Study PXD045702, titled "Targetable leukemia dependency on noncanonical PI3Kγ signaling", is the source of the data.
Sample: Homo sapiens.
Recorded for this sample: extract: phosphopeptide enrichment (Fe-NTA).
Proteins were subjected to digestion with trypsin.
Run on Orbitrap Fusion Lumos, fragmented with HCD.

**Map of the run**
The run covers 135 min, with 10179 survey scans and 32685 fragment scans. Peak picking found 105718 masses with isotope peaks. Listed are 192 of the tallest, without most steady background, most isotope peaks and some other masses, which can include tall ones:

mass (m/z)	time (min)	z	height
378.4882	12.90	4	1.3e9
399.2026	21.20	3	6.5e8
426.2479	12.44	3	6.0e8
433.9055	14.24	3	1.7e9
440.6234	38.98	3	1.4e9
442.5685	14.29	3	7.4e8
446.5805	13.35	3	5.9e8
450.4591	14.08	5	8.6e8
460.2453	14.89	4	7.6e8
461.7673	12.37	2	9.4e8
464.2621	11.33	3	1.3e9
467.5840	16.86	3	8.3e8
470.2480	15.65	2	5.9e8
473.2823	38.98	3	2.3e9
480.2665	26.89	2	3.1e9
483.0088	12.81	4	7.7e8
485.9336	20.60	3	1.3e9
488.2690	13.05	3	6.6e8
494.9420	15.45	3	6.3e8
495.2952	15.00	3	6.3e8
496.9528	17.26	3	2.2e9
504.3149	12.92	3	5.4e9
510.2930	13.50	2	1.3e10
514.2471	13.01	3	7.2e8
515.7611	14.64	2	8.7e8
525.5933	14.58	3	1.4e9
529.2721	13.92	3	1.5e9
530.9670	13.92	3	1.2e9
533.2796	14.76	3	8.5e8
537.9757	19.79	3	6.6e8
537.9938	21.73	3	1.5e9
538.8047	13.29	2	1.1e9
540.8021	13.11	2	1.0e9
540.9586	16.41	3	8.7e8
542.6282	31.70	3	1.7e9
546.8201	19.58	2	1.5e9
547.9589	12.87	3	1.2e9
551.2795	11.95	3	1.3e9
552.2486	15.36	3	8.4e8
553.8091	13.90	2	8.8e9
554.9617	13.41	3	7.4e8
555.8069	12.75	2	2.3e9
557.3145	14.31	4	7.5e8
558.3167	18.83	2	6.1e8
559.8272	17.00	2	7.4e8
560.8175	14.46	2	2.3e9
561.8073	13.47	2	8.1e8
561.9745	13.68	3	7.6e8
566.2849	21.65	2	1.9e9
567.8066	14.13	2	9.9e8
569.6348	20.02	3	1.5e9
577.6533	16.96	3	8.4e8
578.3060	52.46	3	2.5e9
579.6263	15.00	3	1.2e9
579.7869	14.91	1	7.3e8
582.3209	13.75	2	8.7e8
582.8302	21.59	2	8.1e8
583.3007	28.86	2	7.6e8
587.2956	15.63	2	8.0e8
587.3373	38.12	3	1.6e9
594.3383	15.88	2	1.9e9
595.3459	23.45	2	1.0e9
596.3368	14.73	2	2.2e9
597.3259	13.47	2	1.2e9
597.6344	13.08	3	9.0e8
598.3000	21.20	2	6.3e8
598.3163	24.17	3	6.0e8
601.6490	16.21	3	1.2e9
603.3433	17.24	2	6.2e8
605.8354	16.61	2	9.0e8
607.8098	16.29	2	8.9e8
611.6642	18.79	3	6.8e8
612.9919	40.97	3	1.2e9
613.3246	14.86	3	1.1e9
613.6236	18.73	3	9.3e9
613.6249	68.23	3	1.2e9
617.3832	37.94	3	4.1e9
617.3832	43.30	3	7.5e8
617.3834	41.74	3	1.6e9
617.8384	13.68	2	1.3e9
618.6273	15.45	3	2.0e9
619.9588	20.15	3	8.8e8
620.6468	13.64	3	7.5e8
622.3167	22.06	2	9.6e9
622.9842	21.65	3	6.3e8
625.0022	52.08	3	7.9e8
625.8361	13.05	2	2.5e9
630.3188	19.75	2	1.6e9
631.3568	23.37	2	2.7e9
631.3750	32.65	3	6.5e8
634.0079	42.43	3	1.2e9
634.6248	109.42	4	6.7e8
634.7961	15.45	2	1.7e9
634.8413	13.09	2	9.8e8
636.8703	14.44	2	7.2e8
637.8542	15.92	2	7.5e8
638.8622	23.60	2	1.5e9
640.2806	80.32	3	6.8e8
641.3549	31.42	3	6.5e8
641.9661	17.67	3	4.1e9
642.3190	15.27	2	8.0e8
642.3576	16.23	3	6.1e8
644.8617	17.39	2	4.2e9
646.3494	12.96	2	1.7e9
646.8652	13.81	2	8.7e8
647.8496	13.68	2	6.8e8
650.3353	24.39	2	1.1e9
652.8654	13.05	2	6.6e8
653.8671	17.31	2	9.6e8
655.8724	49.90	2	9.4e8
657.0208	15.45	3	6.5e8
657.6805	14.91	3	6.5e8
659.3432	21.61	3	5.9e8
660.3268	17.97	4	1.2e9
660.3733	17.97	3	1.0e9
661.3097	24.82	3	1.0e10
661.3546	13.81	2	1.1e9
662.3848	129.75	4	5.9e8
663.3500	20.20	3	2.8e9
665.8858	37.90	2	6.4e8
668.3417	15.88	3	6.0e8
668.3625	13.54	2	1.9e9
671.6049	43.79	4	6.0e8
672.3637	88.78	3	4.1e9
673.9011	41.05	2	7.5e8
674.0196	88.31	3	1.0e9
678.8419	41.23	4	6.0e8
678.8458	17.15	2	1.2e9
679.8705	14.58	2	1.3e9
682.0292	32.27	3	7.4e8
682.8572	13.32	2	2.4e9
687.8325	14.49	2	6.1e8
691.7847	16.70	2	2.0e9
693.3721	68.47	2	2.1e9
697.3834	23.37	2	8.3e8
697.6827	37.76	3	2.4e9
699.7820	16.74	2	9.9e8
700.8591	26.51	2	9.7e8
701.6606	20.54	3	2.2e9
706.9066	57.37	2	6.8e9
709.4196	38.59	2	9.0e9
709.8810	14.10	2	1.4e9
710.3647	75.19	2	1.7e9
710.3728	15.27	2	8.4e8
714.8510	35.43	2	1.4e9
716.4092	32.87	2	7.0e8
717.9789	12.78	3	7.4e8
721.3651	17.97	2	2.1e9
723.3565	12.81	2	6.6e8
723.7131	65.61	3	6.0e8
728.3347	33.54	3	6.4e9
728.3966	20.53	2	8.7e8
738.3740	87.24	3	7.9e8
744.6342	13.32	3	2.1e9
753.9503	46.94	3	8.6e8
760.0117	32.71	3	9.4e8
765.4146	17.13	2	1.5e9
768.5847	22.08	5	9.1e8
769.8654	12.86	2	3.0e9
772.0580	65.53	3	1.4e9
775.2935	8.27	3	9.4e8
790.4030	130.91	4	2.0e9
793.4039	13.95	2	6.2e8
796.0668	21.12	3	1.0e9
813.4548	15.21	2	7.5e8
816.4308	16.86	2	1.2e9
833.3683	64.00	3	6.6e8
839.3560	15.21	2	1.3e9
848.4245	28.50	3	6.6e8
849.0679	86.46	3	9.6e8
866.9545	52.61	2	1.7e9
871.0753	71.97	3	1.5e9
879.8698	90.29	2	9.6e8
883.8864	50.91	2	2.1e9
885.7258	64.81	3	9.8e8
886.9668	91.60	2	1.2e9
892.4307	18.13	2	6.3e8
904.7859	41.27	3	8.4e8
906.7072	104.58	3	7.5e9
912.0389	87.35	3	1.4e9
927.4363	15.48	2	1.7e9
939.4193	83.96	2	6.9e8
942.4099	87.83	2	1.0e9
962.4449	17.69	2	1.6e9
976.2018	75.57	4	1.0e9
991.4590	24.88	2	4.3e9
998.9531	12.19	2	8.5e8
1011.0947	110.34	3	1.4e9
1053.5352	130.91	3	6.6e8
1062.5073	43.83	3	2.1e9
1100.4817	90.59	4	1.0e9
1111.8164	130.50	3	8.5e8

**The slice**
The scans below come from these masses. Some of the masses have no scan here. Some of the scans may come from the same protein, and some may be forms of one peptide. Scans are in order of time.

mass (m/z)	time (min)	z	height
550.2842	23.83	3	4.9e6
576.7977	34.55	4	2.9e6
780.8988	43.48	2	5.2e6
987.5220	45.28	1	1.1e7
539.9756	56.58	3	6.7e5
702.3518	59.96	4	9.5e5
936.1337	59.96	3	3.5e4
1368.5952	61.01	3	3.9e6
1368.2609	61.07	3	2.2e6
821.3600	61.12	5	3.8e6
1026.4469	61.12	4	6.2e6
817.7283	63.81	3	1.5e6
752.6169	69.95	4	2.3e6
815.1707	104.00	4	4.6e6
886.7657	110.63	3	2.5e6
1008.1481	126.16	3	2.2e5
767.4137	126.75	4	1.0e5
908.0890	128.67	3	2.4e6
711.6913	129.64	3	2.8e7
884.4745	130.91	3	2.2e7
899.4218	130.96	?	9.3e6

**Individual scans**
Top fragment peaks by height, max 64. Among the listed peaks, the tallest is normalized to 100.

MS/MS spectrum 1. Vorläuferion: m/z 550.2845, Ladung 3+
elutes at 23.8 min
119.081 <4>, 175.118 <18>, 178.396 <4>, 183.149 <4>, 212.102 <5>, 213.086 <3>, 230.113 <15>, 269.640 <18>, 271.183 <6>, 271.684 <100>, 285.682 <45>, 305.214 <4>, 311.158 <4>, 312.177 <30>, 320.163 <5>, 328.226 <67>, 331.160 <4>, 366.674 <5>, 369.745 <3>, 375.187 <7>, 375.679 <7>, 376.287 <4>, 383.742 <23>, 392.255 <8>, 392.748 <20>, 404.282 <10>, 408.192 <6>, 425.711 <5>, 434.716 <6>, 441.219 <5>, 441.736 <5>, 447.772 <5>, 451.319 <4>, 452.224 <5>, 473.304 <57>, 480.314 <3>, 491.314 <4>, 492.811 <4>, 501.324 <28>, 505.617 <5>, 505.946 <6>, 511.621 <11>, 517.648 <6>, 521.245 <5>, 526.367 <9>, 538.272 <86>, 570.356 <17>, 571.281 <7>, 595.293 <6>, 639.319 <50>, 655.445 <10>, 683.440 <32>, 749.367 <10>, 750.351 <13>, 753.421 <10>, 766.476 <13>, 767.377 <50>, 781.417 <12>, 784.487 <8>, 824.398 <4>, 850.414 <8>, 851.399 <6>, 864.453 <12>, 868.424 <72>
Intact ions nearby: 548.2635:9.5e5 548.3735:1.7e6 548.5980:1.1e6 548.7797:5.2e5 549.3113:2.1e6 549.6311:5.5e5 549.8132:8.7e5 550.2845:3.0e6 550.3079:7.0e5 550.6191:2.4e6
Leading candidate: [+304.2071]-VS[+79.9663]PLTQTPEHR
How sure: 0.99
Other possibilities: -
From: Microtubule organization protein AKNA (AKNA, Q7Z591)
Fragment matches:
175.118 → y(1)
212.102 → int TQ-18
230.113 → int TQ
269.640 → y(4)^2+
305.214 → whole tag
311.158 → y(5)-18^2+
312.177 → y(2)
320.163 → y(5)^2+
331.160 → int TQT
375.187 → y(6)-18^2+
375.679 → y(6)-17^2+
376.287 → a(1)
404.282 → b(1)
425.711 → y(7)-18^2+
434.716 → y(7)^2+
441.219 → y(3)
473.304 → b(2)-98
521.245 → y(4)-17
538.272 → y(4)
570.356 → b(3)-98
571.281 → b(2)
639.319 → y(5)
683.440 → b(4)-98
749.367 → y(6)-18
750.351 → y(6)-17
753.421 → a(4)
767.377 → y(6)
781.417 → b(4)
784.487 → b(5)-98
850.414 → y(7)-18
851.399 → y(7)-17
864.453 → b(5)-18
868.424 → y(7)

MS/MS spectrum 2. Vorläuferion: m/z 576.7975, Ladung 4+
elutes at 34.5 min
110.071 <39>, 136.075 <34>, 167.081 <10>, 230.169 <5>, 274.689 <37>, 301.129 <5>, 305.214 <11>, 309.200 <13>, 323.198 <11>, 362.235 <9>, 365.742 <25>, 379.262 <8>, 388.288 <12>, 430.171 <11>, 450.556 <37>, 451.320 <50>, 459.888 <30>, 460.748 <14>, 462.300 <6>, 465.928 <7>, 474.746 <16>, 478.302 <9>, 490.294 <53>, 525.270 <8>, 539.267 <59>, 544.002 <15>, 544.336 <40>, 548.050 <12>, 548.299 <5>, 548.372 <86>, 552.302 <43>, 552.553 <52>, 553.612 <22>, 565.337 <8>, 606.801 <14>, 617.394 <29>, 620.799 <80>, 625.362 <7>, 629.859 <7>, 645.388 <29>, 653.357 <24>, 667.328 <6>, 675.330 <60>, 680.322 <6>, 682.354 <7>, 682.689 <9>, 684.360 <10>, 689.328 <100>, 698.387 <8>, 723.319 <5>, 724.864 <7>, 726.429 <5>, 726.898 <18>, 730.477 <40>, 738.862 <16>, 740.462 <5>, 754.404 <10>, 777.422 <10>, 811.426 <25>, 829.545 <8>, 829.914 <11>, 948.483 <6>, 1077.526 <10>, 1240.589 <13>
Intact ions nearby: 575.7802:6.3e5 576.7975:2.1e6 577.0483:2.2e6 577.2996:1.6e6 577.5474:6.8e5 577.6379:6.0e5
Leading candidate: [+304.2071]-GQYTGHEYHVLS[+79.9663]PK[+304.2071]
How sure: 0.99
Other possibilities: -
From: Microtubule organization protein AKNA (AKNA, Q7Z591)
Fragment matches:
110.071 → Imm-H
136.075 → Imm-Y
274.689 → y(2)^2+
301.129 → int YH
305.214 → whole tag
309.200 → y(3)-98^2+
362.235 → b(1)
365.742 → y(4)-98^2+
430.171 → int HEY
451.320 → y(1)
459.888 → b(9)^3+
462.300 → a(2)
474.746 → b(6)^2+
490.294 → b(2)
539.267 → b(7)^2+
548.372 → y(2)
552.302 → precursor-98^4+
552.553 → precursor-98^4+ isotope
565.337 → y(7)-98^2+
617.394 → y(3)-98
620.799 → b(8)^2+
625.362 → a(3)
629.859 → y(8)-98^2+
653.357 → b(3)
680.322 → b(9)-18^2+
689.328 → b(9)^2+
698.387 → y(9)-98^2+
726.898 → y(10)-98^2+
730.477 → y(4)-98
738.862 → b(10)^2+
754.404 → b(4)
777.422 → y(11)-98^2+
811.426 → b(5)
829.545 → y(5)-98
829.914 → b(12)-98^2+
948.483 → b(6)
1077.526 → b(7)
1240.589 → b(8)

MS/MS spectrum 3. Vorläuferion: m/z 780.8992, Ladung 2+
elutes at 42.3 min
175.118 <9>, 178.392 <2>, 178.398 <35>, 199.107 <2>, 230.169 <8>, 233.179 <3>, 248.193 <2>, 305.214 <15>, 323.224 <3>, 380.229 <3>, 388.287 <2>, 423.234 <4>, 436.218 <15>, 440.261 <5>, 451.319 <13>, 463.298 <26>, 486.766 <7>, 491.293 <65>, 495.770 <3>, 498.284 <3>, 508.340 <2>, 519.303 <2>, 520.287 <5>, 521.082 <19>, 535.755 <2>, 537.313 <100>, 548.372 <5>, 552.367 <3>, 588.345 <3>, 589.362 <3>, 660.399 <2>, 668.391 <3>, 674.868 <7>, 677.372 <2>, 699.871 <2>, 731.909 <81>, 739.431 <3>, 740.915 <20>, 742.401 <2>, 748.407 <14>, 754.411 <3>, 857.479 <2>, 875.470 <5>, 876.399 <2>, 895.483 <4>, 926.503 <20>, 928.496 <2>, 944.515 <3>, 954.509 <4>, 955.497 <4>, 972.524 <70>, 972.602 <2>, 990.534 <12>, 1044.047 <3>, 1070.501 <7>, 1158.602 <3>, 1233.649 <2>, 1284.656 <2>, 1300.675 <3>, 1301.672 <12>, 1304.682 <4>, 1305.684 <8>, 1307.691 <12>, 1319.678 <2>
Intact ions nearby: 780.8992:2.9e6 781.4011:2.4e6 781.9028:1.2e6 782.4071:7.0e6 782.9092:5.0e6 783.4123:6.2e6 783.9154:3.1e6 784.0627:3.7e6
Leading candidate: [+304.2071]-WPPTAS[+79.9663]PPPAR
How sure: 0.99
Other possibilities: -
From: Microtubule organization protein AKNA (AKNA, Q7Z591)
Fragment matches:
175.118 → y(1)
199.107 → int PT
305.214 → whole tag
423.234 → y(4)-17
440.261 → y(4)
463.298 → a(1)
486.766 → y(10)-98^2+
491.293 → b(1)
520.287 → y(5)-17
535.755 → y(10)^2+
537.313 → y(5)
588.345 → b(2)
677.372 → y(7)-98
731.909 → precursor-98^2+
857.479 → b(5)
875.470 → y(9)-98
876.399 → y(8)
926.503 → b(6)-98
972.524 → y(10)-98
1070.501 → y(10)

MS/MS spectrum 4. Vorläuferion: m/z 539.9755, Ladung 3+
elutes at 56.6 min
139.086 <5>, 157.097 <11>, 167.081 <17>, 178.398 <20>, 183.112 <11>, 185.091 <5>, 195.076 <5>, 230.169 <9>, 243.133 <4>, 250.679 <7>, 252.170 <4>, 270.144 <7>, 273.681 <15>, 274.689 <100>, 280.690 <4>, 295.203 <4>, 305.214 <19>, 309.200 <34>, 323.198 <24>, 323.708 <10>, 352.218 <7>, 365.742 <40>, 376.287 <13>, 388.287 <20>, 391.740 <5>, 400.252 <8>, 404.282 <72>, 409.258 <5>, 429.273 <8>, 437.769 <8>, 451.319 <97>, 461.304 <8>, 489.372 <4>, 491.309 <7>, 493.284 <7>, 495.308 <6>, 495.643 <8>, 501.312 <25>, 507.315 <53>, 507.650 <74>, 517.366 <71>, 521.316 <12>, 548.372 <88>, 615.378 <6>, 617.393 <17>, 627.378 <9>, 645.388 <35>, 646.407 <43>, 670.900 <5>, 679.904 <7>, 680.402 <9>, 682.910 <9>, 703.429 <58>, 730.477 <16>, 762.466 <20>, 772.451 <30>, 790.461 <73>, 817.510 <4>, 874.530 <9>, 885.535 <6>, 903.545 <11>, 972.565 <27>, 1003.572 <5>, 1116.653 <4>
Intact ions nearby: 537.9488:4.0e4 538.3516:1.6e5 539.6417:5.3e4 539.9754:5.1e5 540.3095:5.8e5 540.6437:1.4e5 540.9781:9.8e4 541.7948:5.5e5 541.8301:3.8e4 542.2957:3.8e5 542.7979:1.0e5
Leading candidate: [+304.2071]-VIEGSLS[+79.9663]PK[+304.2071]
How sure: 0.99
Other possibilities: -
From: SURP and G-patch domain-containing protein 2 (SUGP2, Q8IX01)
Fragment matches:
243.133 → int IE
274.689 → y(2)^2+
305.214 → whole tag
309.200 → y(3)-98^2+
365.742 → y(4)-98^2+
376.287 → a(1)
404.282 → b(1)
409.258 → y(5)-98^2+
437.769 → y(6)-98^2+
451.319 → y(1)
489.372 → a(2)
507.315 → precursor-98^3+
507.650 → precursor-98^3+ isotope
517.366 → b(2)
548.372 → y(2)
617.393 → y(3)-98
646.407 → b(3)
703.429 → b(4)
730.477 → y(4)-98
762.466 → a(5)
772.451 → b(5)-18
790.461 → b(5)
817.510 → y(5)-98
874.530 → y(6)-98
885.535 → b(6)-18
903.545 → b(6)
972.565 → b(7)-98
1003.572 → y(7)-98
1116.653 → y(8)-98

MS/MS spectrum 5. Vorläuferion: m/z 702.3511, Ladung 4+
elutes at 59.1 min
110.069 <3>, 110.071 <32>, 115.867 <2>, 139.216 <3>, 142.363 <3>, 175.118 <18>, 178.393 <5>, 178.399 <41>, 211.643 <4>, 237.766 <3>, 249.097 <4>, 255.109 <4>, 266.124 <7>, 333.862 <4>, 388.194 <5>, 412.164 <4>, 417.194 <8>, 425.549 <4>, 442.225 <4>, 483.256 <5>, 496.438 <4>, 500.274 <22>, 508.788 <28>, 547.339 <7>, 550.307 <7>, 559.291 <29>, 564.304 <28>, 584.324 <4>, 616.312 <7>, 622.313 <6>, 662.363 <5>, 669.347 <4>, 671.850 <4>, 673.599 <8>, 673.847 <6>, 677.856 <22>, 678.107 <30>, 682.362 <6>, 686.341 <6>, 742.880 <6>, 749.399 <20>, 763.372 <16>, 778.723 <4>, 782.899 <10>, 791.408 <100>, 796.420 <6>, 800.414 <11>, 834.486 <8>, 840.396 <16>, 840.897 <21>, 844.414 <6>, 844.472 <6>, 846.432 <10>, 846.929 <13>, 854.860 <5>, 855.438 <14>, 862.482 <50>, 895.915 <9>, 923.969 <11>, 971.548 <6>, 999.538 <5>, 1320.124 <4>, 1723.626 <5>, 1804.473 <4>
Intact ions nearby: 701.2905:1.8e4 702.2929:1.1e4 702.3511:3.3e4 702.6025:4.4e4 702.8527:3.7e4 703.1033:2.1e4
Leading candidate: [+304.2071]-LEDSLHQPLQGS[+79.9663]PTRPASAFDR
How sure: 0.99
Other possibilities: -
From: Microtubule organization protein AKNA (AKNA, Q7Z591)
Fragment matches:
110.071 → Imm-H
175.118 → y(1)
266.124 → int HQ
500.274 → b(6)^2+
547.339 → b(2)
559.291 → y(10)^2+
564.304 → b(7)^2+
622.313 → y(12)-98^2+
662.363 → b(3)
677.856 → precursor-98^4+
678.107 → precursor-98^4+ isotope
686.341 → y(13)-98^2+
742.880 → y(14)-98^2+
749.399 → b(4)
763.372 → y(7)
791.408 → y(15)-98^2+
796.420 → b(12)-98^2+
834.486 → a(5)
840.396 → y(15)^2+
840.897 → y(15)^2+ isotope
844.472 → b(5)-18
855.438 → y(16)-98^2+
862.482 → b(5)
895.915 → y(16)-17^2+
923.969 → y(17)-98^2+
971.548 → a(6)
999.538 → b(6)

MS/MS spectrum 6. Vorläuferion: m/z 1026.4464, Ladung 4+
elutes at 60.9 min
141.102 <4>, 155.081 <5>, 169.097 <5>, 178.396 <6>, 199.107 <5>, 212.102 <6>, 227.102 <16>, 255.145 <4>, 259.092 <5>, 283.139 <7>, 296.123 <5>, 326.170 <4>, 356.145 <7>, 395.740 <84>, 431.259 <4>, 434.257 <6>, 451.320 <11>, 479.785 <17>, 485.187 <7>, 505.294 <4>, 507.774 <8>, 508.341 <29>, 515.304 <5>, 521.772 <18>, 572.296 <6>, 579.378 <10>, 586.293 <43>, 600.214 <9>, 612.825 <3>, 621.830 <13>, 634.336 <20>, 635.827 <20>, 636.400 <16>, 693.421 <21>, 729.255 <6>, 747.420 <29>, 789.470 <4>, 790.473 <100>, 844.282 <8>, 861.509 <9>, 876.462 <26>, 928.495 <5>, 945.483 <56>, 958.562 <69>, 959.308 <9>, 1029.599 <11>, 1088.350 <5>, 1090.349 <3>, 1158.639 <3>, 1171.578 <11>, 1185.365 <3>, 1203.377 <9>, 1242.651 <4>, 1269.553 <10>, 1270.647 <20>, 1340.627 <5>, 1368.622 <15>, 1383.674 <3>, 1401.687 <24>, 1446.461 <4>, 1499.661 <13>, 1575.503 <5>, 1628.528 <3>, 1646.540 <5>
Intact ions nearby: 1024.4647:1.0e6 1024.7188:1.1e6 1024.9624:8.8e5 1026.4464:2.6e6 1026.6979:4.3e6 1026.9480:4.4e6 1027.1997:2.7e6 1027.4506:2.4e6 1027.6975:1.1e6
Leading candidate: [+304.2071]-EAELES[+79.9663]PEVMPEEEDEDDEDGGEEAPAPGGAGK[+304.2071]
How sure: 0.99
Other possibilities: -
From: SURP and G-patch domain-containing protein 2 (SUGP2, Q8IX01)
Fragment matches:
141.102 → int AP-28
155.081 → int PG
169.097 → int AP
199.107 → int PE-28
212.102 → int PGG
227.102 → int PE
259.092 → int EE
283.139 → int APGG
326.170 → int PEV
356.145 → int PEE
395.740 → y(6)^2+
431.259 → y(7)^2+
434.257 → b(1)
451.320 → y(1)
479.785 → y(8)^2+
485.187 → int PEEE
505.294 → b(2)
508.341 → y(2)
515.304 → y(9)^2+
579.378 → y(3)
600.214 → int PEEED
634.336 → b(3)
635.827 → y(11)-17^2+
636.400 → y(4)
693.421 → y(5)
729.255 → int PEEEDE
747.420 → b(4)
790.473 → y(6)
861.509 → y(7)
876.462 → b(5)
945.483 → b(6)-98
958.562 → y(8)
1029.599 → y(9)
1158.639 → y(10)
1171.578 → b(8)-98
1269.553 → b(8)
1270.647 → b(9)-98
1340.627 → a(9)
1368.622 → b(9)
1401.687 → b(10)-98
1499.661 → b(10)

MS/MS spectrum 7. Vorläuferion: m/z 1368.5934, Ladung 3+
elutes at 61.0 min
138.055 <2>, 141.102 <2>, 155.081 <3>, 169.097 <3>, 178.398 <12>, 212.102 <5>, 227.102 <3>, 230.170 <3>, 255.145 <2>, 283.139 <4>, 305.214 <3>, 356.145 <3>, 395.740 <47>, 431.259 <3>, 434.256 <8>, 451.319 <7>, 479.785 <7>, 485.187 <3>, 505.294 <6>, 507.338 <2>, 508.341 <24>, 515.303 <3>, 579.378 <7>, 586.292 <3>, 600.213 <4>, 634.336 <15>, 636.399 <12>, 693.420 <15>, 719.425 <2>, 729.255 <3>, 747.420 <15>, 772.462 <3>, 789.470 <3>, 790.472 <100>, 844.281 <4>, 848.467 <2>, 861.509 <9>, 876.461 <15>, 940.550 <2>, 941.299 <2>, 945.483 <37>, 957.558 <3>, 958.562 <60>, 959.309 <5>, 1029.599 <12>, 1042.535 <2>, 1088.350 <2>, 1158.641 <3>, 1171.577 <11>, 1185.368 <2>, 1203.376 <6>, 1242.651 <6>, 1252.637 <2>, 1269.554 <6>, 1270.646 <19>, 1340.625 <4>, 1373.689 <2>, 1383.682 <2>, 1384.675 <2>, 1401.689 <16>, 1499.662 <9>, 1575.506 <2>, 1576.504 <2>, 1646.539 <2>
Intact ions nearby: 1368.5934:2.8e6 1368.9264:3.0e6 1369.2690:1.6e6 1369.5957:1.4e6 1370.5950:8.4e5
Leading candidate: [+304.2071]-EAELES[+79.9663]PEVMPEEEDEDDEDGGEEAPAPGGAGK[+304.2071] as its M+1 isotope
How sure: 0.99
Other possibilities: -
From: SURP and G-patch domain-containing protein 2 (SUGP2, Q8IX01)
Fragment matches:
141.102 → int AP-28
155.081 → int PG
169.097 → int AP
212.102 → int PGG
227.102 → int PE
283.139 → int APGG
305.214 → whole tag
356.145 → int PEE
395.740 → y(6)^2+
431.259 → y(7)^2+
434.256 → b(1)
451.319 → y(1)
479.785 → y(8)^2+
485.187 → int PEEE
505.294 → b(2)
508.341 → y(2)
515.303 → y(9)^2+
579.378 → y(3)
600.213 → int PEEED
634.336 → b(3)
636.399 → y(4)
693.420 → y(5)
719.425 → a(4)
729.255 → int PEEEDE
747.420 → b(4)
790.472 → y(6)
848.467 → a(5)
861.509 → y(7)
876.461 → b(5)
945.483 → b(6)-98
958.562 → y(8)
1029.599 → y(9)
1042.535 → b(7)-98
1158.641 → y(10)
1171.577 → b(8)-98
1269.554 → b(8)
1270.646 → b(9)-98
1401.689 → b(10)-98
1499.662 → b(10)

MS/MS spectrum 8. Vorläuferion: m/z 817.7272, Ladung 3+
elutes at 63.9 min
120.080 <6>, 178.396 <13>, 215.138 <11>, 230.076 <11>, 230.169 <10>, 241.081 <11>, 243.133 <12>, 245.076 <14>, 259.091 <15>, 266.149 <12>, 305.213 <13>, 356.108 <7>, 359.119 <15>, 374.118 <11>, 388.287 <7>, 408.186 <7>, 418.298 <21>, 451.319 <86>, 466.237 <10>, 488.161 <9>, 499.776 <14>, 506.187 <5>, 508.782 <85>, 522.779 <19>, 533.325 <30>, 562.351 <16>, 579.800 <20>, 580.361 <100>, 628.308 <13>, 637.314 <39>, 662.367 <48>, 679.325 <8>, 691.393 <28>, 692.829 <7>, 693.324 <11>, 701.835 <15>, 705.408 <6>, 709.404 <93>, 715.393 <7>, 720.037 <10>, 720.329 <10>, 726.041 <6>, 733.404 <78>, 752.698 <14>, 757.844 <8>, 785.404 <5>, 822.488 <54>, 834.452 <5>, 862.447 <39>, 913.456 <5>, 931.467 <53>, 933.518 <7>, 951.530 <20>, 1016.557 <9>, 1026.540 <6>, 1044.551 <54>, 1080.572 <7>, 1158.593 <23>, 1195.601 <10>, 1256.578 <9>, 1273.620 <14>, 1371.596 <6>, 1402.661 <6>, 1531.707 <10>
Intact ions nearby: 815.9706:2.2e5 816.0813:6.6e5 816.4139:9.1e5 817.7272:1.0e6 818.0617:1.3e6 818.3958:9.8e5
Leading candidate: [+304.2071]-IDEAES[+79.9663]LNDEELEEK[+304.2071]
How sure: 0.99
Other possibilities: -
From: SWI/SNF-related matrix-associated actin-dependent regulator of chromatin subfamily A member 5 (SMARCA5, O60264)
Fragment matches:
215.138 → int EL-28
230.076 → int ND
241.081 → int EE-18
243.133 → int EL
245.076 → int DE
259.091 → int EE
305.213 → whole tag
356.108 → int DEE-18
359.119 → int NDE
374.118 → int DEE
418.298 → b(1)
451.319 → y(1)
488.161 → int NDEE
533.325 → b(2)
562.351 → y(2)-18
580.361 → y(2)
662.367 → b(3)
691.393 → y(3)-18
705.408 → a(4)
709.404 → y(3)
715.393 → b(4)-18
733.404 → b(4)
822.488 → y(4)
834.452 → a(5)
862.447 → b(5)
931.467 → b(6)-98
933.518 → y(5)-18
951.530 → y(5)
1044.551 → b(7)-98
1080.572 → y(6)
1158.593 → b(8)-98
1195.601 → y(7)
1256.578 → b(8)
1273.620 → b(9)-98
1371.596 → b(9)
1402.661 → b(10)-98
1531.707 → b(11)-98

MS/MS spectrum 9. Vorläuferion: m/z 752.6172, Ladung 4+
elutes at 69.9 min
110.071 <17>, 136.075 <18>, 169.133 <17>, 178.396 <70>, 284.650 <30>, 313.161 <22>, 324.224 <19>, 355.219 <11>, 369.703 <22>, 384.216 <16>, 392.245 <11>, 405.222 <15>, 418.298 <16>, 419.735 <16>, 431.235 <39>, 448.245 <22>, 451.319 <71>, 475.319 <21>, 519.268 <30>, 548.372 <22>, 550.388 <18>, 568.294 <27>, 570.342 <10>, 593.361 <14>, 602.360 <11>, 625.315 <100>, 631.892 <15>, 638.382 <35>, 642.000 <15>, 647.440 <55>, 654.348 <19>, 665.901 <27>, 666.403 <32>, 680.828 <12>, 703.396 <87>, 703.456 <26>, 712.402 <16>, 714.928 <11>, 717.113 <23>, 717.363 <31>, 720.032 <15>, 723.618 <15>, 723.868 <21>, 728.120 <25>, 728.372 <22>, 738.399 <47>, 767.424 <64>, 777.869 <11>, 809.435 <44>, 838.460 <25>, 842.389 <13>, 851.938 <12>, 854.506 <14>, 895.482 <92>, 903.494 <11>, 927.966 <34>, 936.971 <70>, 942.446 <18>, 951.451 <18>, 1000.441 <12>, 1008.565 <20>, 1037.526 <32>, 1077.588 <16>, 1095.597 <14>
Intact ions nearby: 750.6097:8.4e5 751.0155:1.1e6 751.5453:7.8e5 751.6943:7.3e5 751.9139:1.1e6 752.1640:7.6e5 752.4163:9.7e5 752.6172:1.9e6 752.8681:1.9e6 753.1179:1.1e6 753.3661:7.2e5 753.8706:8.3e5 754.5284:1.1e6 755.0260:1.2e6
Leading candidate: [+304.2071]-LGYEAGLSLEGHGNTS[+79.9663]PMALGHGQAR
How sure: 0.85
Other possibilities: [+304.2071]-LGYEAGLSLEGHGNT[+79.9663]SPMALGHGQAR, probability 0.15
The site of the modification is ambiguous.
From: Microtubule organization protein AKNA (AKNA, Q7Z591)
Fragment matches, assuming the first:
110.071 → Imm-H
136.075 → Imm-Y
284.650 → y(5)^2+
313.161 → y(6)^2+
369.703 → y(7)^2+
405.222 → y(8)^2+
418.298 → b(1)
431.235 → y(4)
475.319 → b(2)
519.268 → y(10)^2+
568.294 → y(5)
625.315 → y(6)
638.382 → b(3)
728.120 → precursor-98^4+
728.372 → precursor-98^4+ isotope
738.399 → y(7)
767.424 → b(4)
809.435 → y(8)
838.460 → b(5)
851.938 → b(14)^2+
895.482 → b(6)
936.971 → b(16)-98^2+
951.451 → y(19)-98^2+
1000.441 → y(19)^2+
1008.565 → b(7)
1037.526 → y(10)
1077.588 → b(8)-18
1095.597 → b(8)

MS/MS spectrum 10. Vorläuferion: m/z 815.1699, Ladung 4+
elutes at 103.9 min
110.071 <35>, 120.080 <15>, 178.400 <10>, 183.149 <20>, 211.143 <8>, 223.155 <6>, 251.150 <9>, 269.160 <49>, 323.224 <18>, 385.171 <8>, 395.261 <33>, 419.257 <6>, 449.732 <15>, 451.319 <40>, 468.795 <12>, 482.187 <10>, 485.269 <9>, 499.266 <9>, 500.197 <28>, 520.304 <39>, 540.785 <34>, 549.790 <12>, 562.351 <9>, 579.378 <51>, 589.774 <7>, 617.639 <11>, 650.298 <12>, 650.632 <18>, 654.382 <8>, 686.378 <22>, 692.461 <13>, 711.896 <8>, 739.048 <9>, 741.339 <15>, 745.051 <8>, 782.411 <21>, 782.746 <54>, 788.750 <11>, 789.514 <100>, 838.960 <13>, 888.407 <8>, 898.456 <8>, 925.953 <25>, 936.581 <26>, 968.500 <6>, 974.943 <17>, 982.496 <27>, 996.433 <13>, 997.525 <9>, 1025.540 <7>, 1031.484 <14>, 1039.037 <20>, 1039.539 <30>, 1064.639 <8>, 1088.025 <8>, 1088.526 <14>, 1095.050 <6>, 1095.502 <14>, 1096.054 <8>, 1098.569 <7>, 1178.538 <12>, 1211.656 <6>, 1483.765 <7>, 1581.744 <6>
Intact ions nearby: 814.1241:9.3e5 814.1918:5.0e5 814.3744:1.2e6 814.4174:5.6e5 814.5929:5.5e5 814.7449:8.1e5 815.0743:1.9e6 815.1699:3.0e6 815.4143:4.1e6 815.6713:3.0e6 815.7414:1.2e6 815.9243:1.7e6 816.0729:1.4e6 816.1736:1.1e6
Leading candidate: [+304.2071]-NTPS[+79.9663]PDVTLGTNPGTEDIQFPIQK[+304.2071]
How sure: 0.99
Other possibilities: -
From: SURP and G-patch domain-containing protein 2 (SUGP2, Q8IX01)
Fragment matches:
120.080 → Imm-F
183.149 → int PI-28
211.143 → int PI
385.171 → int PGTE
395.261 → y(4)^2+
419.257 → b(1)
451.319 → y(1)
468.795 → y(5)^2+
500.197 → int PGTED
520.304 → b(2)
562.351 → y(2)-17
579.378 → y(2)
686.378 → b(4)-98
692.461 → y(3)
789.514 → y(4)
838.960 → y(12)^2+
898.456 → b(6)-98
936.581 → y(5)
996.433 → b(6)
997.525 → b(7)-98
1064.639 → y(6)
1095.502 → b(7)
1098.569 → b(8)-98
1178.538 → b(8)-18
1211.656 → b(9)-98
1483.765 → b(12)-98
1581.744 → b(12)

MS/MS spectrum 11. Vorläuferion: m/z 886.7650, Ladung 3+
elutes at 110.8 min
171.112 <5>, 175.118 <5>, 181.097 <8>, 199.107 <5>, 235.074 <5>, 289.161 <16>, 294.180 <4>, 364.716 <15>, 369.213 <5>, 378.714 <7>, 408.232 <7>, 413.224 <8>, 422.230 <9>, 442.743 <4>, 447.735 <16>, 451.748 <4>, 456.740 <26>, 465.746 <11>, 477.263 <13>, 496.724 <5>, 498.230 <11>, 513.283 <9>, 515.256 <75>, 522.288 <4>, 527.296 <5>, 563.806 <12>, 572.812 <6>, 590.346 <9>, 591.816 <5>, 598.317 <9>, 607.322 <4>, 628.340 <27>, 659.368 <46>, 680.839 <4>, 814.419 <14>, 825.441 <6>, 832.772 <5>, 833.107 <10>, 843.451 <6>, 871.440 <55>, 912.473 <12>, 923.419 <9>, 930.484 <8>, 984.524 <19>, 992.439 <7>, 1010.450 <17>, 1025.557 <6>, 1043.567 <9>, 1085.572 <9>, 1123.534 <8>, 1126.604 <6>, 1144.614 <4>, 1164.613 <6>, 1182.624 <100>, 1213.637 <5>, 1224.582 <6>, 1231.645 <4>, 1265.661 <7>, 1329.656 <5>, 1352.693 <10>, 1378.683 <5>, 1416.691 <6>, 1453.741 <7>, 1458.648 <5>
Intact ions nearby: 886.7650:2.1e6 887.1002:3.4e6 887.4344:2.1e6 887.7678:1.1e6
Leading candidate: [+304.2071]-GDLS[+79.9663]PSSLTSM[+15.9949]PTLGWLPENR
How sure: 0.99
Other possibilities: -
From: Microtubule organization protein AKNA (AKNA, Q7Z591)
Fragment matches:
171.112 → int LG
175.118 → y(1)
181.097 → int PT-18
199.107 → int PT
235.074 → int SM[+15.9949]
289.161 → y(2)
369.213 → int PTLG
477.263 → b(2)
498.230 → y(4)-17
515.256 → y(4)
590.346 → b(3)
591.816 → y(10)^2+
628.340 → y(5)
659.368 → b(4)-98
814.419 → y(6)
843.451 → b(6)-98
871.440 → y(7)
923.419 → b(6)-18
930.484 → b(7)-98
984.524 → y(8)
1010.450 → b(7)-18
1043.567 → b(8)-98
1085.572 → y(9)
1123.534 → b(8)-18
1144.614 → b(9)-98
1164.613 → y(10)-18
1182.624 → y(10)
1224.582 → b(9)-18
1231.645 → b(10)-98
1265.661 → y(11)-64
1329.656 → y(11)
1352.693 → y(12)-64
1378.683 → b(11)-98
1416.691 → y(12)
1453.741 → y(13)-64
1458.648 → b(11)-18

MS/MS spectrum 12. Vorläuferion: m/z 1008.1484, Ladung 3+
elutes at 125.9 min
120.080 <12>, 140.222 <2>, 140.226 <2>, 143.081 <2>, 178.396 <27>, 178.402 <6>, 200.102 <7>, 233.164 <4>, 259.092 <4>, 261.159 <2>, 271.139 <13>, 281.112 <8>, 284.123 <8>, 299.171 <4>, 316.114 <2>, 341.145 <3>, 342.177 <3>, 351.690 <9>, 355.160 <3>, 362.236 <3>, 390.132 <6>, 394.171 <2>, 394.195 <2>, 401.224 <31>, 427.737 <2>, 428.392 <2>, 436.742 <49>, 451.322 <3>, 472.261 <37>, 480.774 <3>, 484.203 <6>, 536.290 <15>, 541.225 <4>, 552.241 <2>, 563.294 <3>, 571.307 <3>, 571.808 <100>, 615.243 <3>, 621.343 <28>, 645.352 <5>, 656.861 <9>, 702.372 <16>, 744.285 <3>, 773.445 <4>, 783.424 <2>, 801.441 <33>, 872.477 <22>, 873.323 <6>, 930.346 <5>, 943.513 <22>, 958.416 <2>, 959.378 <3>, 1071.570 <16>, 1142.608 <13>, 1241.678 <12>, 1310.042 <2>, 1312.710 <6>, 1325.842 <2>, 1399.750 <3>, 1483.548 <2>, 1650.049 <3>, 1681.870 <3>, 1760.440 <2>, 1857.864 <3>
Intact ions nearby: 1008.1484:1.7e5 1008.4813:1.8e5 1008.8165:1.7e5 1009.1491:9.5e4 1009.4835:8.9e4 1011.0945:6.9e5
Leading candidate: [+304.2071]-GGPEGVAAQAVASAASAGPADAEMEEIFD
How sure: 0.90
Other possibilities: -
From: SWI/SNF-related matrix-associated actin-dependent regulator of chromatin subfamily A member 5 (SMARCA5, O60264)
Fragment matches:
120.080 → Imm-F
271.139 → int AAQ
281.112 → y(2)
284.123 → int GPE
299.171 → int QAV
316.114 → int DAE
341.145 → int GPEG
342.177 → int AAQA
355.160 → int PADA
362.236 → b(1)
390.132 → int EME
394.195 → y(3)
484.203 → int PADAE
615.243 → int PADAEM
645.352 → b(4)
702.372 → b(5)
773.445 → a(6)
783.424 → b(6)-18
801.441 → b(6)
872.477 → b(7)
943.513 → b(8)
1071.570 → b(9)
1142.608 → b(10)
1241.678 → b(11)
1312.710 → b(12)
1399.750 → b(13)
1681.870 → b(17)-18

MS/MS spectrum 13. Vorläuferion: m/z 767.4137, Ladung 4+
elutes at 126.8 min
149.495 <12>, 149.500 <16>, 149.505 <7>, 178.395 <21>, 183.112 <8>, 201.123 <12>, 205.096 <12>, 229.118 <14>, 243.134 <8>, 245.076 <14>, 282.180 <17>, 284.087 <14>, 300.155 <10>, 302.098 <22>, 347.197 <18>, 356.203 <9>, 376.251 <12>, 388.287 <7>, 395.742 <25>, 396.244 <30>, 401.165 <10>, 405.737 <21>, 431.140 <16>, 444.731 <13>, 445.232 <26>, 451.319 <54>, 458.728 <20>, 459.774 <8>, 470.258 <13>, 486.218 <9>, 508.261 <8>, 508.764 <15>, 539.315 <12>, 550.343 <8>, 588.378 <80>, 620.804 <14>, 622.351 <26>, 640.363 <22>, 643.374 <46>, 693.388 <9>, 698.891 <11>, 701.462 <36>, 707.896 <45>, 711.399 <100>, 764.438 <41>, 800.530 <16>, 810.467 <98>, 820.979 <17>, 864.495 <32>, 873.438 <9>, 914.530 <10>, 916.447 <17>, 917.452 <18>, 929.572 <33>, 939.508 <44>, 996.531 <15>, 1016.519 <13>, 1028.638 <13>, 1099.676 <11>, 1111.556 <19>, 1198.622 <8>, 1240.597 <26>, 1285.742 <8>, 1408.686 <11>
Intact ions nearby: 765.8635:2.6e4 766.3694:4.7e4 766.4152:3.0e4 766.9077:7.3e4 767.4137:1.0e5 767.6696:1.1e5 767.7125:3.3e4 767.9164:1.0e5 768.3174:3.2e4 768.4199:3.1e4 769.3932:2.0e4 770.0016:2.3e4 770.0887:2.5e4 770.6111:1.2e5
Leading candidate: [+304.2071]-AYTAVEGDEVSLLEGEAVEVIHK[+304.2071]
How sure: 0.90
Other possibilities: -
From: Putative neutrophil cytosol factor 1B (NCF1B, A6NI72) (or a close relative)
Fragment matches:
183.112 → int SL-18
201.123 → int SL
229.118 → int VE
243.134 → int LE
245.076 → int DE
284.087 → int EGD-18
300.155 → int AVE
302.098 → int EGD
376.251 → b(1)
401.165 → int VEGD
431.140 → int EGDE
451.319 → y(1)
539.315 → b(2)
550.343 → y(7)^2+
588.378 → y(2)
622.351 → b(3)-18
640.363 → b(3)
643.374 → y(9)^2+
693.388 → b(4)-18
698.891 → y(10)-18^2+
701.462 → y(3)
707.896 → y(10)^2+
711.399 → b(4)
764.438 → y(11)^2+
800.530 → y(4)
810.467 → b(5)
820.979 → y(12)^2+
864.495 → y(13)^2+
929.572 → y(5)
939.508 → b(6)
996.531 → b(7)
1028.638 → y(6)
1099.676 → y(7)
1111.556 → b(8)
1240.597 → b(9)
1285.742 → y(9)
1408.686 → b(11)-18

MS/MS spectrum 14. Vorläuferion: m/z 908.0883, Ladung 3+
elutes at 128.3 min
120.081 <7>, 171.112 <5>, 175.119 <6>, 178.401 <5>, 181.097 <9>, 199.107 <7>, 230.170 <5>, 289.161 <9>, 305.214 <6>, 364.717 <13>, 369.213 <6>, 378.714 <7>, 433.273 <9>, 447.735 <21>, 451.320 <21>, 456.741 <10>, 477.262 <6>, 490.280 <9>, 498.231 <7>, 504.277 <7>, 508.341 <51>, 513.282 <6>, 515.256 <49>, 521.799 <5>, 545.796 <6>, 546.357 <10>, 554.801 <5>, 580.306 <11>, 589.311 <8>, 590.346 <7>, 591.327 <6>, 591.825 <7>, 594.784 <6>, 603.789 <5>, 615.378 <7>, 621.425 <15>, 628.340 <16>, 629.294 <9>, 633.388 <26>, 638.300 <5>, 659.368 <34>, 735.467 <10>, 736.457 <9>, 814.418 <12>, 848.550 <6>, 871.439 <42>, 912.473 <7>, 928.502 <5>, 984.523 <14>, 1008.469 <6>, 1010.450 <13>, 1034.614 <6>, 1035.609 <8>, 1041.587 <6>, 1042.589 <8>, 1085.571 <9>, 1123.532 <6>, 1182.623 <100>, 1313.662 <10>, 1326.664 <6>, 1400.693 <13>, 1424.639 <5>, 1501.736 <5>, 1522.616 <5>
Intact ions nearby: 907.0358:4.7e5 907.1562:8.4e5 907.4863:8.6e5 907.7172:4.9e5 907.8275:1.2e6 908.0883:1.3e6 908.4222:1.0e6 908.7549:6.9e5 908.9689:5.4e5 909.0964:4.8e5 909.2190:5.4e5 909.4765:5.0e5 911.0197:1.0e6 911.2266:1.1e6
Against scan 11, the neutral mass is about 63.97 Da heavier. Shared peaks include that scan's y(2), y(4), y(5), y(6), y(7), y(8), y(9) and y(10).
Leading candidate: [+304.2071]-GDLS[+79.9663]PS[+79.9663]SLTSMPTLGWLPENR
How sure: 0.55
Other possibilities: [+304.2071]-GDLS[+79.9663]PSS[+79.9663]LTSMPTLGWLPENR, probability 0.45
The site of the modification is ambiguous.
From: Microtubule organization protein AKNA (AKNA, Q7Z591)
Fragment matches, assuming the first:
171.112 → int LG
175.119 → y(1)
181.097 → int PT-18
199.107 → int PT
289.161 → y(2)
305.214 → whole tag
369.213 → int PTLG
477.262 → b(2)
498.231 → y(4)-17
515.256 → y(4)
590.346 → b(3)
628.340 → y(5)
659.368 → b(4)-98
814.418 → y(6)
871.439 → y(7)
984.523 → y(8)
1010.450 → b(7)-98
1085.571 → y(9)
1123.532 → b(8)-98
1182.623 → y(10)
1313.662 → y(11)
1400.693 → y(12)
1501.736 → y(13)
1522.616 → b(11)-18

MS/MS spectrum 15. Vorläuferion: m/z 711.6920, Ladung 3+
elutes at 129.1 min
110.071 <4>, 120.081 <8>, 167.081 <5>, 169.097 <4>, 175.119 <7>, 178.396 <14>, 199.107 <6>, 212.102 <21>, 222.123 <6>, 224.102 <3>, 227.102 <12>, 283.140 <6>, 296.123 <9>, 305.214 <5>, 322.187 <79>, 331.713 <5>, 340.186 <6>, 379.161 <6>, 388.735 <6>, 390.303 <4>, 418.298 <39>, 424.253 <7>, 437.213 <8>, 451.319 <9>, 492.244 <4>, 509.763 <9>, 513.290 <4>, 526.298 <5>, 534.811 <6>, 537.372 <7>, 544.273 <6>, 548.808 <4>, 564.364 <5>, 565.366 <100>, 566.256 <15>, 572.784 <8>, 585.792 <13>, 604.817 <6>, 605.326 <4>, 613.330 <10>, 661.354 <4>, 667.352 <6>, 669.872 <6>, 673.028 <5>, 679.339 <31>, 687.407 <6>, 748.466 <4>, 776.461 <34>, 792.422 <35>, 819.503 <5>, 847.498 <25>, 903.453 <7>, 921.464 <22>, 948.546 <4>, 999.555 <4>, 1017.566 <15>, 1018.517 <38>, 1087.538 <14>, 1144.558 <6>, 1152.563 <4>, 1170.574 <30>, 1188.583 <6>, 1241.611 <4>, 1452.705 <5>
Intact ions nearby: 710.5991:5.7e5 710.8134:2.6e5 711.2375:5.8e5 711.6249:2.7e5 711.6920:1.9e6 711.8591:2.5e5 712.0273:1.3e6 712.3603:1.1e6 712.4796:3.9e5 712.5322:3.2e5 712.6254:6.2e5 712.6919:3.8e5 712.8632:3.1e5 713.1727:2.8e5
Leading candidate: [+304.2071]-LFPNATS[+79.9663]PELLEDFR
How sure: 0.99
Other possibilities: -
From: Microtubule organization protein AKNA (AKNA, Q7Z591)
Fragment matches:
120.081 → Imm-F
175.119 → y(1)
199.107 → int PE-28
212.102 → int PN
227.102 → int PE
283.140 → int PNA
305.214 → whole tag
322.187 → y(2)
340.186 → int PEL
390.303 → a(1)
418.298 → b(1)
437.213 → y(3)
509.763 → y(8)^2+
537.372 → a(2)
544.273 → y(9)-98^2+
565.366 → b(2)
566.256 → y(4)
679.339 → y(5)
748.466 → a(4)
776.461 → b(4)
792.422 → y(6)
819.503 → a(5)
847.498 → b(5)
903.453 → y(7)-18
921.464 → y(7)
948.546 → b(6)
1017.566 → b(7)-98
1018.517 → y(8)
1087.538 → y(9)-98
1188.583 → y(10)-98

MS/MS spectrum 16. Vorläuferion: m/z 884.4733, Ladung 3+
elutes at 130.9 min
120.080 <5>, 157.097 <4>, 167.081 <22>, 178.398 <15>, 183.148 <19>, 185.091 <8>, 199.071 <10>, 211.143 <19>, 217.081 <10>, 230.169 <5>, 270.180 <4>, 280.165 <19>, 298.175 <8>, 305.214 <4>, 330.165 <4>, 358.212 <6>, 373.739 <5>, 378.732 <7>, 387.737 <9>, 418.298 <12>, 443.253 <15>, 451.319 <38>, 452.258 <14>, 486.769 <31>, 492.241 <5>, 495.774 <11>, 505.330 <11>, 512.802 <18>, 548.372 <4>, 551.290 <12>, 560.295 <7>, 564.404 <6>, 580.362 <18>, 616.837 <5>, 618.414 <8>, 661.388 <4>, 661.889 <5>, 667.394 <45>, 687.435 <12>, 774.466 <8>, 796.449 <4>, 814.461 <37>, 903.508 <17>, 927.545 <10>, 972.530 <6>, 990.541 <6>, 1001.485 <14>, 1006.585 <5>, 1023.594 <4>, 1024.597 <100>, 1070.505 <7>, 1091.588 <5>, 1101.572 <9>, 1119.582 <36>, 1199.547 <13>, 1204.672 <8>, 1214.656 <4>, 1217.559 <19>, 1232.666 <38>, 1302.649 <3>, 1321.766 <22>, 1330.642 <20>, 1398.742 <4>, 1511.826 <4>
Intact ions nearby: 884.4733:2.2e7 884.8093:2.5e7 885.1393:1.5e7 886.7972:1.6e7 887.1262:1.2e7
Leading candidate: [+304.2071]-LSLS[+79.9663]SESELPSLPLFSEK[+304.2071]
How sure: 0.75
Other possibilities: [+304.2071]-LSLSS[+79.9663]ESELPSLPLFSEK[+304.2071], probability 0.25
The site of the modification is ambiguous.
From: Microtubule organization protein AKNA (AKNA, Q7Z591)
Fragment matches, assuming the first:
120.080 → Imm-F
157.097 → int PS-28
167.081 → int PS-18
183.148 → int LP-28
185.091 → int PS
199.071 → int SE-18
211.143 → int LP
217.081 → int SE
280.165 → int LPS-18
298.175 → int LPS
305.214 → whole tag
330.165 → int SEL
358.212 → int PLF
418.298 → b(1)
451.319 → y(1)
505.330 → b(2)
512.802 → y(6)^2+
580.362 → y(2)
618.414 → b(3)
661.388 → y(9)^2+
661.889 → y(9)^2+ isotope
667.394 → y(3)
687.435 → b(4)-98
774.466 → b(5)-98
796.449 → y(4)-18
814.461 → y(4)
903.508 → b(6)-98
927.545 → y(5)
990.541 → b(7)-98
1001.485 → b(6)
1006.585 → y(6)-18
1024.597 → y(6)
1070.505 → b(7)-18
1119.582 → b(8)-98
1199.547 → b(8)-18
1217.559 → b(8)
1232.666 → b(9)-98
1302.649 → a(9)
1321.766 → y(9)
1330.642 → b(9)

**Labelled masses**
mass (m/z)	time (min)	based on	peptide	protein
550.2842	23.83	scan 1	[+304.2071]-VS[+79.9663]PLTQTPEHR	AKNA
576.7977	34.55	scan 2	[+304.2071]-GQYTGHEYHVLS[+79.9663]PK[+304.2071]	AKNA
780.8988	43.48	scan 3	[+304.2071]-WPPTAS[+79.9663]PPPAR	AKNA
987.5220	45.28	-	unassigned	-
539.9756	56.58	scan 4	[+304.2071]-VIEGSLS[+79.9663]PK[+304.2071]	SUGP2
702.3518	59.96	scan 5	[+304.2071]-LEDSLHQPLQGS[+79.9663]PTRPASAFDR	AKNA
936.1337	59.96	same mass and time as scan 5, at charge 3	[+304.2071]-LEDSLHQPLQGS[+79.9663]PTRPASAFDR	AKNA
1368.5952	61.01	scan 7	[+304.2071]-EAELES[+79.9663]PEVMPEEEDEDDEDGGEEAPAPGGAGK[+304.2071] as its M+1 isotope	SUGP2
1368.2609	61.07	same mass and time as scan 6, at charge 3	[+304.2071]-EAELES[+79.9663]PEVMPEEEDEDDEDGGEEAPAPGGAGK[+304.2071]	SUGP2
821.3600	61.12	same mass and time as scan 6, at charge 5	[+304.2071]-EAELES[+79.9663]PEVMPEEEDEDDEDGGEEAPAPGGAGK[+304.2071]	SUGP2
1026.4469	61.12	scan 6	[+304.2071]-EAELES[+79.9663]PEVMPEEEDEDDEDGGEEAPAPGGAGK[+304.2071]	SUGP2
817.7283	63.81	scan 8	[+304.2071]-IDEAES[+79.9663]LNDEELEEK[+304.2071]	SMARCA5
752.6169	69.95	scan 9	[+304.2071]-LGYEAGLSLEGHGNTS[+79.9663]PMALGHGQAR (site uncertain)	AKNA
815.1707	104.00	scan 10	[+304.2071]-NTPS[+79.9663]PDVTLGTNPGTEDIQFPIQK[+304.2071]	SUGP2
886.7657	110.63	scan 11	[+304.2071]-GDLS[+79.9663]PSSLTSM[+15.9949]PTLGWLPENR	AKNA
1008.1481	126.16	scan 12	[+304.2071]-GGPEGVAAQAVASAASAGPADAEMEEIFD	SMARCA5
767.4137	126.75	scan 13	[+304.2071]-AYTAVEGDEVSLLEGEAVEVIHK[+304.2071]	NCF1B (or a close relative)
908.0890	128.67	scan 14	[+304.2071]-GDLS[+79.9663]PS[+79.9663]SLTSMPTLGWLPENR (site uncertain)	AKNA
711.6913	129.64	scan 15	[+304.2071]-LFPNATS[+79.9663]PELLEDFR	AKNA
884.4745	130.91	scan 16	[+304.2071]-LSLS[+79.9663]SESELPSLPLFSEK[+304.2071] (site uncertain)	AKNA
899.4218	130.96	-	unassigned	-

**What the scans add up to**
- Scans 1, 2, 3, 5, 9, 11, 14, 15 and 16: 8 peptides of Microtubule organization protein AKNA (AKNA, Q7Z591). These scans cover residues 46-60, 144-169, 531-551, 934-944, 1091-1112, 1169-1186, 1217-1230 and 1372-1382 of its 1439 residues.
- Scans 4, 6, 7 and 10: 3 peptides of SURP and G-patch domain-containing protein 2 (SUGP2, Q8IX01). These scans cover residues 274-297, 597-605 and 882-914 of its 1082 residues.
- Scans 8 and 12: 2 peptides of SWI/SNF-related matrix-associated actin-dependent regulator of chromatin subfamily A member 5 (SMARCA5, O60264). These scans cover residues 35-63 and 820-834 of its 1052 residues.